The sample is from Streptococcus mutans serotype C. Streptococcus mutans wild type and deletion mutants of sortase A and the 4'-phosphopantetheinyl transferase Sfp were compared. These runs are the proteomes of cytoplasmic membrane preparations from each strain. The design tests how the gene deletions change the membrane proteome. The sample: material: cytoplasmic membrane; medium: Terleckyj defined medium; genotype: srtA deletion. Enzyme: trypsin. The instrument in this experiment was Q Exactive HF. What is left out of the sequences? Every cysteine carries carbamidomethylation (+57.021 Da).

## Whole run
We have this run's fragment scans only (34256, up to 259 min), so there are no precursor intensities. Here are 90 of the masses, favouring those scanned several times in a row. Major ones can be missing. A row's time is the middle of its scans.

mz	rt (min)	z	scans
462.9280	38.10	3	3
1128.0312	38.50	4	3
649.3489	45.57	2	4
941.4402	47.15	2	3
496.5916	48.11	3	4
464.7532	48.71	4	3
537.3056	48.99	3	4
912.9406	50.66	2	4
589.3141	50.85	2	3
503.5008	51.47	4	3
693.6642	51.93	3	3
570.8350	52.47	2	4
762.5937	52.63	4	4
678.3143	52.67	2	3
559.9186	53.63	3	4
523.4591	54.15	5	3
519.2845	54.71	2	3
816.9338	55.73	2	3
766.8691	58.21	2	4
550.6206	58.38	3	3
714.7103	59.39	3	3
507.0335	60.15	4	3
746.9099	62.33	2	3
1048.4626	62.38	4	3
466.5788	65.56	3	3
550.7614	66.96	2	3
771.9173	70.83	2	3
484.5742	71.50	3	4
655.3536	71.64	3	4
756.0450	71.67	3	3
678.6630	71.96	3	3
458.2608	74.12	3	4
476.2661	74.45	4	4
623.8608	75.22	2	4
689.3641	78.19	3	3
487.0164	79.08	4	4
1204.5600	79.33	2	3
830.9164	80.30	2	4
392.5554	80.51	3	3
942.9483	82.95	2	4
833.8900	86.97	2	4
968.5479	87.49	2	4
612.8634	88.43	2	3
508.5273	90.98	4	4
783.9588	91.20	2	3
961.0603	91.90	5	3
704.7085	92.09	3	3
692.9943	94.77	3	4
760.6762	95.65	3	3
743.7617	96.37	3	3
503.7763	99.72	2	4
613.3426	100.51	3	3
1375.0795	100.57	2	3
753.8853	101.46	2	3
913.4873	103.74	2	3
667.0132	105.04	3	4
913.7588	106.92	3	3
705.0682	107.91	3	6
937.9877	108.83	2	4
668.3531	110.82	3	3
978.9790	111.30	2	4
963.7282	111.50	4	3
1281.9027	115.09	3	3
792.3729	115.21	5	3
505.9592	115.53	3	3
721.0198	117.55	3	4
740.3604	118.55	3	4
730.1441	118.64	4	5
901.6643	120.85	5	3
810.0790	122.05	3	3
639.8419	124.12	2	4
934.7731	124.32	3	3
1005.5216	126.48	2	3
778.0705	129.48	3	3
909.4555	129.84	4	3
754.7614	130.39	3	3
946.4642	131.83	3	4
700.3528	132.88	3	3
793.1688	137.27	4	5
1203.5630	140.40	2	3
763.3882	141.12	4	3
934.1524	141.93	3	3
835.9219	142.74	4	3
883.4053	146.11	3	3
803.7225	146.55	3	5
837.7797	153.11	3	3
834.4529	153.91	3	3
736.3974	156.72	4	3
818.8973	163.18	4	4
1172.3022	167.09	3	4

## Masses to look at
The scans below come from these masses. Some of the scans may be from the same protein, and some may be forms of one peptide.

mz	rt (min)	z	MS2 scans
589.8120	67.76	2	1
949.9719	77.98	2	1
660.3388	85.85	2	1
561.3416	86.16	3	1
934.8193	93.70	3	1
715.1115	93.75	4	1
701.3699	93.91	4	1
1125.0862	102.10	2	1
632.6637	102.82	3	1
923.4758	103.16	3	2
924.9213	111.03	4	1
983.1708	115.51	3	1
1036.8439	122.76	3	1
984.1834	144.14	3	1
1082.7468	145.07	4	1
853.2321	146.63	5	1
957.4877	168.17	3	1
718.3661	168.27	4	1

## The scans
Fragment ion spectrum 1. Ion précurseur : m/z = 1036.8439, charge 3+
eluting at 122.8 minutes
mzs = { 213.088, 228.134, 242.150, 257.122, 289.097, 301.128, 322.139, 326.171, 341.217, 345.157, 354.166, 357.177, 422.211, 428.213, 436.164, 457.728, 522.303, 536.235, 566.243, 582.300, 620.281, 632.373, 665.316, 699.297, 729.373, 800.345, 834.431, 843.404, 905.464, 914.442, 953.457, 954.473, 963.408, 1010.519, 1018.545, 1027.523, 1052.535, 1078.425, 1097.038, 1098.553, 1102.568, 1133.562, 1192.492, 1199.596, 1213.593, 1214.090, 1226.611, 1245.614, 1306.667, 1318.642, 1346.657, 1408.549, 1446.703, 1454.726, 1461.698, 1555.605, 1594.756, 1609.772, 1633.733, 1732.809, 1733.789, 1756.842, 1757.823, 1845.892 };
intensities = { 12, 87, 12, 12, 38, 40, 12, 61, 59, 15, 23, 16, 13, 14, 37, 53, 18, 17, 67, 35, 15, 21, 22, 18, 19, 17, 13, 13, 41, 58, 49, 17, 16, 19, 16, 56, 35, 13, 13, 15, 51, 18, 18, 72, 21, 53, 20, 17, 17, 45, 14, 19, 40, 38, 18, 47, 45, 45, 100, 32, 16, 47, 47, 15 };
ID: ALCQFISYAGQIFYQGQDIASDSIKER [90%]
Fragment ions: 345.157: b3 | 620.281: b5 | 632.373: y5 | 729.373: y6-H2O | 834.431: y7 | 905.464: y8 | 1018.545: y9 | 1133.562: y10 | 1318.642: y12 | 1446.703: y13 | 1609.772: y14 | 1756.842: y15
Further peaks fit a co-eluting peptide: VQLVGDDFFVTNTDYLAR, charge 2, m/z 1037.01; its peaks: 228.134: b2 | 341.217: b3 | 522.303: y4 | 953.457: y8 | 1052.535: y9 | 1199.596: y10 | 1346.657: y11 | 1461.698: y12 | 1633.733: y14 | 1732.809: y15 | 1845.892: y16

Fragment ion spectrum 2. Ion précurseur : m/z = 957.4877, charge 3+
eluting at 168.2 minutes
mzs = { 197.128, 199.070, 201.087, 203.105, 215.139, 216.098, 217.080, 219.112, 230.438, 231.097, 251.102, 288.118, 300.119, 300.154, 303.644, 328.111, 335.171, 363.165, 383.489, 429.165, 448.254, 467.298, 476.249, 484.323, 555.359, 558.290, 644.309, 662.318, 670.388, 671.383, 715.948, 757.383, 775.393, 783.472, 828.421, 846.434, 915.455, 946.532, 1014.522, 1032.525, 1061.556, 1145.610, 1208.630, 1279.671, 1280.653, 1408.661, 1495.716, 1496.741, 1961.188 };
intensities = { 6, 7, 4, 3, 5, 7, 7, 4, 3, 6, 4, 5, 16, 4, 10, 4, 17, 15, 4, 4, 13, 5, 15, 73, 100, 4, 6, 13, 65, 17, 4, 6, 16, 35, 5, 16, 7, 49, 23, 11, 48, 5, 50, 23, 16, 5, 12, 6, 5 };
ID: TGGFIGEIASVITESEAFDYLDAPVLR [99%]
Fragment ions: 197.128: int(PV) | 199.070: int(ES-H2O) | 201.087: int(EA) | 215.139: int(IT) | 216.098: b3 | 217.080: int(ES) | 219.112: int(AF) | 231.097: int(TE) | 288.118: int(SEA) | 300.154: int(IGE) | 335.171: a4 | 363.165: b4 | 448.254: a5 | 467.298: y4-NH3 | 476.249: b5 | 484.323: y4 | 555.359: y5 | 644.309: b7-H2O | 662.318: b7 | 670.388: y6 | 757.383: b8-H2O | 775.393: b8 | 783.472: y7 | 828.421: b9-H2O | 846.434: b9 | 915.455: b10-H2O | 946.532: y8 | 1014.522: b11-H2O | 1032.525: b11 | 1061.556: y9 | 1145.610: b12 | 1208.630: y10 | 1279.671: y11 | 1495.716: y13

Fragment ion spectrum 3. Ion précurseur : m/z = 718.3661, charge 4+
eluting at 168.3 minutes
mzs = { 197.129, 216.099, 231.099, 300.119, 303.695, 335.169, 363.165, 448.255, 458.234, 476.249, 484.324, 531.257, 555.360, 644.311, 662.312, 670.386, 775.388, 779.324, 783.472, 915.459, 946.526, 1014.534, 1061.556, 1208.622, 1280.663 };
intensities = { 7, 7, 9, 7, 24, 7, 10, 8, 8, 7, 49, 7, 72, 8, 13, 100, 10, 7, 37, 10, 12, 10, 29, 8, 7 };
The same neutral mass as scan 2, at another charge and at about the same time. The peaks in common include scan 2's b8, y4, y5, y6, y7, y8, y9 and y10.
ID: TGGFIGEIASVITESEAFDYLDAPVLR [90%]
Fragment ions: 197.129: int(PV) | 216.099: b3 | 231.099: int(TE) | 335.169: a4 | 363.165: b4 | 448.255: a5 | 458.234: b5-H2O | 476.249: b5 | 484.324: y4 | 555.360: y5 | 644.311: b7-H2O | 662.312: b7 | 670.386: y6 | 775.388: b8 | 783.472: y7 | 915.459: b10-H2O | 946.526: y8 | 1014.534: b11-H2O | 1061.556: y9 | 1208.622: y10

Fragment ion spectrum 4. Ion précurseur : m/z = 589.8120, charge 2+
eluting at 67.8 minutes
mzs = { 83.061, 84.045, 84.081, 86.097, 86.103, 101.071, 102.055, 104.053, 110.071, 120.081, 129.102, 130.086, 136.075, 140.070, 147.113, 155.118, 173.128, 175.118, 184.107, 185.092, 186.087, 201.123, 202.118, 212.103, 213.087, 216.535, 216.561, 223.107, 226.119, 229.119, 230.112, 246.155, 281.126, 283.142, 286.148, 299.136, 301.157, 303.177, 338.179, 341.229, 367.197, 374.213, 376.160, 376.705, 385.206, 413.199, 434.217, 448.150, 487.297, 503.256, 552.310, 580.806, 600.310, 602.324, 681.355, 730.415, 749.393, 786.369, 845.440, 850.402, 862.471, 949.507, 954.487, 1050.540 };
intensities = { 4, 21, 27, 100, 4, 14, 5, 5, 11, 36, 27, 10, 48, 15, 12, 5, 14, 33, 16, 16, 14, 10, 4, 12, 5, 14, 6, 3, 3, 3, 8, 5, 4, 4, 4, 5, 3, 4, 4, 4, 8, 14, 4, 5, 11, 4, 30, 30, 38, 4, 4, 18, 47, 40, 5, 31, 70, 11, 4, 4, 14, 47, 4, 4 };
ID: QTSIFDLAQR [99%]
Fragment ions: 84.045: immonium Q-NH3 | 86.097: immonium L/I | 101.071: a1 | 120.081: immonium F | 173.128: int(SI-CO) | 175.118: y1 | 201.123: int(SI) | 202.118: a2 | 212.103: b2-H2O | 213.087: b2-NH3 | 229.119: int(DL) | 230.112: b2 | 286.148: y2-NH3 | 299.136: b3-H2O | 303.177: y2 | 374.213: y3 | 413.199: b4-NH3 | 487.297: y4 | 580.806: parent-H2O++ | 602.324: y5 | 749.393: y6 | 862.471: y7 | 949.507: y8

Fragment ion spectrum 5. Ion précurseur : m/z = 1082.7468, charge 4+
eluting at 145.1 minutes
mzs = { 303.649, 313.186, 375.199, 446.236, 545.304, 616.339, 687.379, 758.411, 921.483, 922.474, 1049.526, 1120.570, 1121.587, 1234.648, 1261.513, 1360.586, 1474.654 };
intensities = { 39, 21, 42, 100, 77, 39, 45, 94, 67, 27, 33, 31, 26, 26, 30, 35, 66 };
ID: GYTPEHYDPSNVLTESFGQFDNYTAMQLAQYAAAVANGGK picked at isotope +2 [50%]; or GYTPEHYDPSNVLTESFGQFDN(+0.98)YTAMQLAQYAAAVANGGK picked at isotope +1 [25%]; or GYTPEHYDPSNVLTESFGQFDNYTAMQ(+0.98)LAQYAAAVANGGK picked at isotope +1 [5%]; or GYTPEHYDPSNVLTESFGQ(+0.98)FDNYTAMQLAQYAAAVANGGK picked at isotope +1 [5%]
Fragment ions (best match): 313.186: int(QLA) | 375.199: y4 | 446.236: y5 | 545.304: y6 | 616.339: y7 | 687.379: y8 | 758.411: y9 | 921.483: y10 | 1049.526: y11 | 1120.570: y12 | 1261.513: b11 | 1360.586: b12

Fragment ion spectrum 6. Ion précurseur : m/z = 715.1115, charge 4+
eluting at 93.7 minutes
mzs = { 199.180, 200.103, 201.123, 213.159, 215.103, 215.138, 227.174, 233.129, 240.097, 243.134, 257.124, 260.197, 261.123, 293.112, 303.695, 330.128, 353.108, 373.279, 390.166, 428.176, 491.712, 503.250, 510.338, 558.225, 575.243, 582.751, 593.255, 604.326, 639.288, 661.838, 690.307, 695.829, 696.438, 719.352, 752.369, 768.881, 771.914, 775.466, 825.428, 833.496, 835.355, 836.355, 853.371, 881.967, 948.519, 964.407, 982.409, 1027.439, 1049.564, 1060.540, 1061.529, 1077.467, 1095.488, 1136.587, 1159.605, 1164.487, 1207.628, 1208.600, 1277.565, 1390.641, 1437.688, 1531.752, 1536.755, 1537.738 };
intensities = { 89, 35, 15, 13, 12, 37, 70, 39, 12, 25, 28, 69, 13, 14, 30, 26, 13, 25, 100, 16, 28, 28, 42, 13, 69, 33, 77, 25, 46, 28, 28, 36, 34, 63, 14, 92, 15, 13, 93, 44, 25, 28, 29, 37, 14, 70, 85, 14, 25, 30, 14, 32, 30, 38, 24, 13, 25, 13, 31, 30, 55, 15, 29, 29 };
ID: QETSFPYEIIIVDDASTDHSVHIIK [99%]
Fragment ions: 199.180: int(II-CO) | 213.159: int(IV) | 215.103: int(VD) | 215.138: int(EI-CO) | 227.174: int(II) | 233.129: int(PY-CO) | 240.097: b2-H2O | 243.134: int(EI) | 260.197: y2 | 261.123: int(PY) | 293.112: int(YE) | 330.128: int(VDD) | 373.279: y3 | 390.166: int(PYE) | 428.176: b4-H2O | 503.250: int(PYEI) | 510.338: y4 | 575.243: b5-H2O | 593.255: b5 | 604.326: y11++ | 661.838: y12++ | 690.307: b6 | 696.438: y6 | 719.352: y13++ | 768.881: y14++ | 825.428: y15++ | 833.496: y7 | 835.355: b7-H2O | 836.355: b7-NH3 | 853.371: b7 | 881.967: y16++ | 948.519: y8 | 964.407: b8-H2O | 982.409: b8 | 1049.564: y9 | 1095.488: b9 | 1136.587: y10 | 1207.628: y11 | 1437.688: y13 | 1536.755: y14

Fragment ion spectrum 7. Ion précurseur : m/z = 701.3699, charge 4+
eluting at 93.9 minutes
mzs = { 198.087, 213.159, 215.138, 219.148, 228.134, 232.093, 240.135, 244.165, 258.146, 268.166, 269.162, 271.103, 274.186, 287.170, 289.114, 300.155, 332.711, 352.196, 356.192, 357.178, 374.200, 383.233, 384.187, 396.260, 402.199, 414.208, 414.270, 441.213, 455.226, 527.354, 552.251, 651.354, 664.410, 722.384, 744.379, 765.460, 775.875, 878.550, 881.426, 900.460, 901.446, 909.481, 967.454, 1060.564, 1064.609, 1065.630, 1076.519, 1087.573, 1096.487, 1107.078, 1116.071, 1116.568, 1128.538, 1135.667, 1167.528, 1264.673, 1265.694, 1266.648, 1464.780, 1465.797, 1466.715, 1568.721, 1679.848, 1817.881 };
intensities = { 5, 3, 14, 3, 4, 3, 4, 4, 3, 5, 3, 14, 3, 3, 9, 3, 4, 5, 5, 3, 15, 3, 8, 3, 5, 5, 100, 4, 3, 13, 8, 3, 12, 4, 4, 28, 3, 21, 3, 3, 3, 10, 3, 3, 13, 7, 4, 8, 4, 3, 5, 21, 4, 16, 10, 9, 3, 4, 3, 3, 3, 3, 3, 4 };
ID: VASGSGIGSAAQHSQSLEAWLTHIPGIK [90%]
Fragment ions: 215.138: int(LT) | 228.134: int(GIG) | 232.093: int(SGS) | 240.135: b3-H2O | 258.146: b3 | 268.166: int(IPG) | 289.114: int(SGSG) | 332.711: y6++ | 352.196: int(LTH) | 374.200: a5 | 383.233: y7++ | 384.187: b5-H2O | 396.260: y4-H2O | 402.199: b5 | 414.270: y4 | 441.213: b6-H2O | 527.354: y5 | 664.410: y6 | 744.379: y21+++ | 765.460: y7 | 878.550: y8 | 900.460: y16-NH3++ | 1064.609: y9 | 1087.573: y20++ | 1107.078: y21-H2O++ | 1116.071: y21++ | 1135.667: y10 | 1264.673: y25-NH3++

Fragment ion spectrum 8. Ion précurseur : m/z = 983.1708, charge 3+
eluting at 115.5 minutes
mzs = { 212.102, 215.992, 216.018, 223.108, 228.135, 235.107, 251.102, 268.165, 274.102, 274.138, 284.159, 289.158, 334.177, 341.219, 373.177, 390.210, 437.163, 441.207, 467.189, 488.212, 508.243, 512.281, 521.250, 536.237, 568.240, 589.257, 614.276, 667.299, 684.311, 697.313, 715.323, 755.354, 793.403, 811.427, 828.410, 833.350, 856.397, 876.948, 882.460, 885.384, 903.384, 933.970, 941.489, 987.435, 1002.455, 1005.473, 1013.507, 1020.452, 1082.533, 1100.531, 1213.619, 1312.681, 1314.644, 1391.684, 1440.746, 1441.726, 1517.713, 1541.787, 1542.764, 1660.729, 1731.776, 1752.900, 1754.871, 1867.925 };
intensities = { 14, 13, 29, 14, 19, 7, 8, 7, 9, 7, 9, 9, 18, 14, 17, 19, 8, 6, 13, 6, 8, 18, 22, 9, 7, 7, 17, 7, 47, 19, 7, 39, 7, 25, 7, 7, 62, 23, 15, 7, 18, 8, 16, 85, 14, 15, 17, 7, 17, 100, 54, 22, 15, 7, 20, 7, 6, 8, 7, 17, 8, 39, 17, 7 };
ID: YSEGVYAVVLNPNTGAVLSMAGLEHDLK [99%]
Fragment ions: 223.108: a2 | 228.135: int(GAV) | 251.102: b2 | 274.102: int(SEG) | 334.177: int(VYA) | 341.219: int(GAVL) | 437.163: b4 | 441.207: int(PNTGA) | 512.281: y4 | 536.237: b5 | 811.427: y7 | 828.410: y16++ | 876.948: y17++ | 882.460: y8 | 933.970: y18++ | 1013.507: y9 | 1082.533: y10-H2O | 1100.531: y10 | 1213.619: y11 | 1312.681: y12 | 1440.746: y14 | 1541.787: y15 | 1752.900: y17
Further peaks fit a co-eluting peptide: TATYSYYAVPVAGSSDTLLMTAYMTNR, charge 3, m/z 983.12; its peaks: 274.138: b3 | 390.210: y3 | 521.250: y4 | 684.311: y5 | 856.397: y7 | 987.435: y8 | 1314.644: y11

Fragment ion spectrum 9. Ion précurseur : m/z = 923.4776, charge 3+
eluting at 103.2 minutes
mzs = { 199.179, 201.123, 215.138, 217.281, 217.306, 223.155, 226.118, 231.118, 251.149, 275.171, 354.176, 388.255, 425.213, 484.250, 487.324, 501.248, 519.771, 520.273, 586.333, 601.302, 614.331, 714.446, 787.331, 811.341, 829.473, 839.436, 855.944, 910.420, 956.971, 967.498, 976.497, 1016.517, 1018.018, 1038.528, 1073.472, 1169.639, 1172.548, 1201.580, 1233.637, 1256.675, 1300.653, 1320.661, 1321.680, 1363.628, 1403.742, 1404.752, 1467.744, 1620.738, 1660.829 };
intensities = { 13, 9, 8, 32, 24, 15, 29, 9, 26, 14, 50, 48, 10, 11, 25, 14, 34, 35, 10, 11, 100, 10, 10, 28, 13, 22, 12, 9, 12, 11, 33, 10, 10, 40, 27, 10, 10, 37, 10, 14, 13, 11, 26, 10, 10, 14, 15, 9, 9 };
ID: no peptide assigned

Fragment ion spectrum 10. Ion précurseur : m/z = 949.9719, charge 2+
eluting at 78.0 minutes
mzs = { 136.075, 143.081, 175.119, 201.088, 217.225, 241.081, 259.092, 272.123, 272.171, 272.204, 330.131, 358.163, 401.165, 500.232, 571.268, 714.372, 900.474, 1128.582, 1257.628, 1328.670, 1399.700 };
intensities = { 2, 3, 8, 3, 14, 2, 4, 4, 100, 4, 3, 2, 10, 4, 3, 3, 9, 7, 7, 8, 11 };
ID: AAEEVAAEDISVEVVDPR [99%]
Fragment ions: 143.081: b2 | 175.119: y1 | 201.088: int(AE) | 241.081: int(EE-H2O) | 259.092: int(EE) | 272.123: b3 | 272.171: y2 | 401.165: b4 | 500.232: b5 | 571.268: b6 | 714.372: y6 | 900.474: y8 | 1128.582: y10 | 1257.628: y11 | 1328.670: y12 | 1399.700: y13

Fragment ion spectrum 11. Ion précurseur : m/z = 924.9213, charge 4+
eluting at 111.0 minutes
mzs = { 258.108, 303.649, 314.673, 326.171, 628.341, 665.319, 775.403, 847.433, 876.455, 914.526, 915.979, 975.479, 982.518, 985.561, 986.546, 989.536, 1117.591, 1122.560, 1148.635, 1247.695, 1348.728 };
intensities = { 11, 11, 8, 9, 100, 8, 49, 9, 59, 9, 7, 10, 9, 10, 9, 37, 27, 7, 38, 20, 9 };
ID: GDDQEFSEENCFQFPLQHSGNIQLTFPENIR [60%]
Fragment ions: 258.108: int(QE) | 314.673: y5++ | 628.341: y5 | 775.403: y6 | 876.455: y7 | 982.518: y17++ | 989.536: y8 | 1117.591: y9

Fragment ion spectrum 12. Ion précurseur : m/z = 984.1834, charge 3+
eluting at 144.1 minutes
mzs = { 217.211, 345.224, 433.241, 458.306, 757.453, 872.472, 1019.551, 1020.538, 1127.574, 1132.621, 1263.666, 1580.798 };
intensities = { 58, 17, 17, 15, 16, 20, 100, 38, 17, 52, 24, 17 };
ID: IGYVLQNPNQMISQTMIFDEVALGLR [90%]
Fragment ions: 345.224: y3 | 433.241: b4 | 458.306: y4 | 757.453: y7 | 872.472: y8 | 1019.551: y9 | 1127.574: b10 | 1132.621: y10 | 1263.666: y11

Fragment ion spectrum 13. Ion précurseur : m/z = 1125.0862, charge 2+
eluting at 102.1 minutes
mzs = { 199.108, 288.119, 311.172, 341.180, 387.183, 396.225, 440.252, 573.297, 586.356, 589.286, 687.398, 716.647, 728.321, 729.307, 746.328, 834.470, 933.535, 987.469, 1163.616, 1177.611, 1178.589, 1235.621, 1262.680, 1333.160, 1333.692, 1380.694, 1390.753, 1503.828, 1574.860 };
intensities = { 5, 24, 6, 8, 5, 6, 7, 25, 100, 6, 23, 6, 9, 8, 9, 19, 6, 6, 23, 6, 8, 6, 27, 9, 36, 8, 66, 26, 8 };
ID: TGEVSSNALGAVTEVFTPGSVVK [99%]
Fragment ions: 199.108: int(TP) | 288.119: b3 | 341.180: int(PGSV) | 387.183: b4 | 586.356: y6 | 687.398: y7 | 728.321: b8-H2O | 729.307: b8-NH3 | 746.328: b8 | 834.470: y8 | 933.535: y9 | 987.469: b11 | 1163.616: y11 | 1262.680: y12 | 1390.753: y14 | 1503.828: y15 | 1574.860: y16

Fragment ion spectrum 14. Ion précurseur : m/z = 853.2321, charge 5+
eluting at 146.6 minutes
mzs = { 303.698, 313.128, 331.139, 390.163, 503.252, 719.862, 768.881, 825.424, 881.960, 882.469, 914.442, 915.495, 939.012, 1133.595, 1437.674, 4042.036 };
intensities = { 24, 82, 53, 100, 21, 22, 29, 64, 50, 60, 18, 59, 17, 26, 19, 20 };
ID: GSWIGEAIDSFLKQETSFPYEIIIVDDASTDHSVHIIK picked at isotope +1 [55%]
Fragment ions: 313.128: b3-H2O | 331.139: b3 | 390.163: int(PYE) | 768.881: y14++ | 825.424: y15++ | 881.960: y16++ | 882.469: y16++ isotope | 1437.674: y13

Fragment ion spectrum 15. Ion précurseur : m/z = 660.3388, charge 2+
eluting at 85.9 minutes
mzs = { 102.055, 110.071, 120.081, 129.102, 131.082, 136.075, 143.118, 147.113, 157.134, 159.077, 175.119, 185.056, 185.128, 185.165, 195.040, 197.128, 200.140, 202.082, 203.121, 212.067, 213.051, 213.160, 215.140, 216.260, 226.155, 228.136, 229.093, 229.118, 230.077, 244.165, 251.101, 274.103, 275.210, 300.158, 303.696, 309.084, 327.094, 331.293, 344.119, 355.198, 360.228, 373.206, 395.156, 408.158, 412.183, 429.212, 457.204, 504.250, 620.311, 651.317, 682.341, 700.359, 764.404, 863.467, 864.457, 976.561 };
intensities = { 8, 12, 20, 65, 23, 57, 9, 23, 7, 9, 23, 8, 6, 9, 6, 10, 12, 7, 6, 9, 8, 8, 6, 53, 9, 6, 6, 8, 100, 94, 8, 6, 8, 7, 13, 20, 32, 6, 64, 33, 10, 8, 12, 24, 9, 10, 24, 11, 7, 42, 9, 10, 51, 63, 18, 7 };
ID: DNNIVIFMEPK [99%]
Fragment ions: 102.055: immonium E | 120.081: immonium F | 129.102: y1-H2O | 147.113: y1 | 185.165: int(IV-CO) | 200.140: int(NI-CO) | 202.082: a2 | 212.067: b2-H2O | 213.051: b2-NH3 | 213.160: int(IV) | 226.155: y2-H2O | 228.136: int(NI) | 229.093: int(NN) | 230.077: b2 | 244.165: y2 | 327.094: b3-NH3 | 344.119: b3 | 355.198: y3-H2O | 360.228: int(VIF) | 373.206: y3 | 408.158: int(FME) | 429.212: a4 | 457.204: b4 | 504.250: y4 | 651.317: y5 | 764.404: y6 | 863.467: y7 | 976.561: y8

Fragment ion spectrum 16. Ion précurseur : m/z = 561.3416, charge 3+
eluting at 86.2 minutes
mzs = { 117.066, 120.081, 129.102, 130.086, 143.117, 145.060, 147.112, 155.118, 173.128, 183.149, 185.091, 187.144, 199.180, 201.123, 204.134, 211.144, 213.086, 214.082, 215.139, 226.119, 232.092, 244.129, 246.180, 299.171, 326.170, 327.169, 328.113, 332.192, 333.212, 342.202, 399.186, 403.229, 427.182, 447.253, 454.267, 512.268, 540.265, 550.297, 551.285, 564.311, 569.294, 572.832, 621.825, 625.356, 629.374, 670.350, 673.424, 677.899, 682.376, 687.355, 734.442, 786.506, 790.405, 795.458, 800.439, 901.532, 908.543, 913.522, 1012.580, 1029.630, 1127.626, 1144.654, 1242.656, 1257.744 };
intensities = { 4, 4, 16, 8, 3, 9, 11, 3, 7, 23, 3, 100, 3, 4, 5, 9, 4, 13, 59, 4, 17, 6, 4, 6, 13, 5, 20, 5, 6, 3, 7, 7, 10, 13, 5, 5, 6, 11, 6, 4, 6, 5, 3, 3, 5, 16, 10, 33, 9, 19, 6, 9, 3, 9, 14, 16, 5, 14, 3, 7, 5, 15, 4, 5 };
ID: TLIPLDKDLIINSVK [99%]
Fragment ions: 129.102: y1-H2O | 130.086: y1-NH3 | 147.112: y1 | 183.149: int(IP-CO) | 187.144: a2 | 211.144: int(IP) | 215.139: b2 | 244.129: int(DK) | 246.180: y2 | 326.170: int(PLD) | 333.212: y3 | 342.202: int(DLI) | 447.253: y4 | 454.267: int(PLDK) | 569.294: int(PLDKD) | 572.832: y10++ | 629.374: y11++ | 673.424: y6 | 677.899: y12++ | 682.376: int(PLDKDL) | 734.442: y13++ | 786.506: y7 | 901.532: y8 | 1029.630: y9 | 1127.626: y10-NH3 | 1144.654: y10 | 1257.744: y11

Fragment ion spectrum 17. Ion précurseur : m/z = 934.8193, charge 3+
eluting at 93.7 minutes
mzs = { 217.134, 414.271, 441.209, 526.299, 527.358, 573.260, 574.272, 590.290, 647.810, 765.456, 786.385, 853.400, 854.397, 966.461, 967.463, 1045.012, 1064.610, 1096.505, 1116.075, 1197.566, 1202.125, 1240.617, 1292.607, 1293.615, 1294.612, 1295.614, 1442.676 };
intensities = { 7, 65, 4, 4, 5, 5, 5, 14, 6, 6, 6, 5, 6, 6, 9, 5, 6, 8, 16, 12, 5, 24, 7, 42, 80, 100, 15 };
The same neutral mass as scan 7, at another charge and at about the same time. Shared peaks include that scan's y4, y5, y7, y9 and y21++.
ID: VASGSGIGSAAQHSQSLEAWLTHIPGIK [60%]
Fragment ions: 414.271: y4 | 441.209: b6-H2O | 527.358: y5 | 765.456: y7 | 1064.610: y9 | 1116.075: y21++

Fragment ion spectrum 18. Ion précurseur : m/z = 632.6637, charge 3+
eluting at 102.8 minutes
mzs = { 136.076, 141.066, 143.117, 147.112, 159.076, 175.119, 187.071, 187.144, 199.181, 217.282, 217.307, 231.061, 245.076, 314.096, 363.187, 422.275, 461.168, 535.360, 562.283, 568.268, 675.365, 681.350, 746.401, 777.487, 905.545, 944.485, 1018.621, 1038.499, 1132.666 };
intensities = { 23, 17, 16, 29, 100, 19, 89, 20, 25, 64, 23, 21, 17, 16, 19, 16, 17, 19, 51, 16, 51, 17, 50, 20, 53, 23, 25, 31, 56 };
ID: DAVDDTFNIQLELFKK [99%]
Fragment ions: 147.112: y1 | 159.076: a2 | 187.071: b2 | 231.061: int(DD) | 422.275: y3 | 535.360: y4 | 777.487: y6 | 905.545: y7 | 1018.621: y8 | 1132.666: y9

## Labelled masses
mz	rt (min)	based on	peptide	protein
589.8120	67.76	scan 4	QTSIFDLAQR	sdcBA
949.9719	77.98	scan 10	AAEEVAAEDISVEVVDPR	adhB
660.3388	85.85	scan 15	DNNIVIFMEPK	adhB
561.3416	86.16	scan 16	TLIPLDKDLIINSVK	adhB
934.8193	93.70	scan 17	VASGSGIGSAAQHSQSLEAWLTHIPGIK (uncertain)	adhB, if the peptide is right
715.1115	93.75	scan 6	QETSFPYEIIIVDDASTDHSVHIIK	Glycosyltransferase (A0AAX1K4J5)
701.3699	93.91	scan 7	VASGSGIGSAAQHSQSLEAWLTHIPGIK	adhB
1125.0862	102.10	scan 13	TGEVSSNALGAVTEVFTPGSVVK	pbp2b
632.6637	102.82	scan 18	DAVDDTFNIQLELFKK	Glycosyltransferase (A0AAX1K4J5)
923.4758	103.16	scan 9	unlabelled	-
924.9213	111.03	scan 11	GDDQEFSEENCFQFPLQHSGNIQLTFPENIR (uncertain)	Glycosyltransferase (A0AAX1K4J5), if the peptide is right
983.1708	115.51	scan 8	YSEGVYAVVLNPNTGAVLSMAGLEHDLK	pbp2b
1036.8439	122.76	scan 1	ALCQFISYAGQIFYQGQDIASDSIKER	sdcBA
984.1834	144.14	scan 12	IGYVLQNPNQMISQTMIFDEVALGLR	sdcBA
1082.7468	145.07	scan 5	GYTPEHYDPSNVLTESFGQFDNYTAMQLAQYAAAVANGGK picked at isotope +2 (uncertain)	pbp2b
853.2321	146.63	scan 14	GSWIGEAIDSFLKQETSFPYEIIIVDDASTDHSVHIIK picked at isotope +1 (uncertain)	Glycosyltransferase (A0AAX1K4J5), if the peptide is right
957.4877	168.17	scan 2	TGGFIGEIASVITESEAFDYLDAPVLR	adhB
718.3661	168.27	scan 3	TGGFIGEIASVITESEAFDYLDAPVLR	adhB

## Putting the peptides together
- Scans 1, 4 and 12: 3 peptides of Putative ABC transporter ATP-binding protein SMU_1934c (sdcBA, Q93D97). These scans cover residues 340-366, 370-395 and 528-537 of its 558 residues.
- Scans 2, 3, 7, 10, 15 and 16: 5 peptides of Acetoin dehydrogenase (TPP-dependent), E1 component beta subunit (adhB, Q8DWD6). These scans cover residues 126-153, 173-183, 229-261 and 275-301 of its 337 residues. Scan 17 may belong here too.
- Scans 5, 8 and 13: 3 peptides of Penicillin-binding protein 2b (pbp2b, Q8DVA0). These scans cover residues 349-399 and 509-548 of its 692 residues.
- Scans 6 and 18: 2 peptides of Glycosyltransferase (IGS65_003980, A0AAX1K4J5). These scans cover residues 27-51 and 181-196 of its 465 residues. Scans 11 and 14 may belong here too.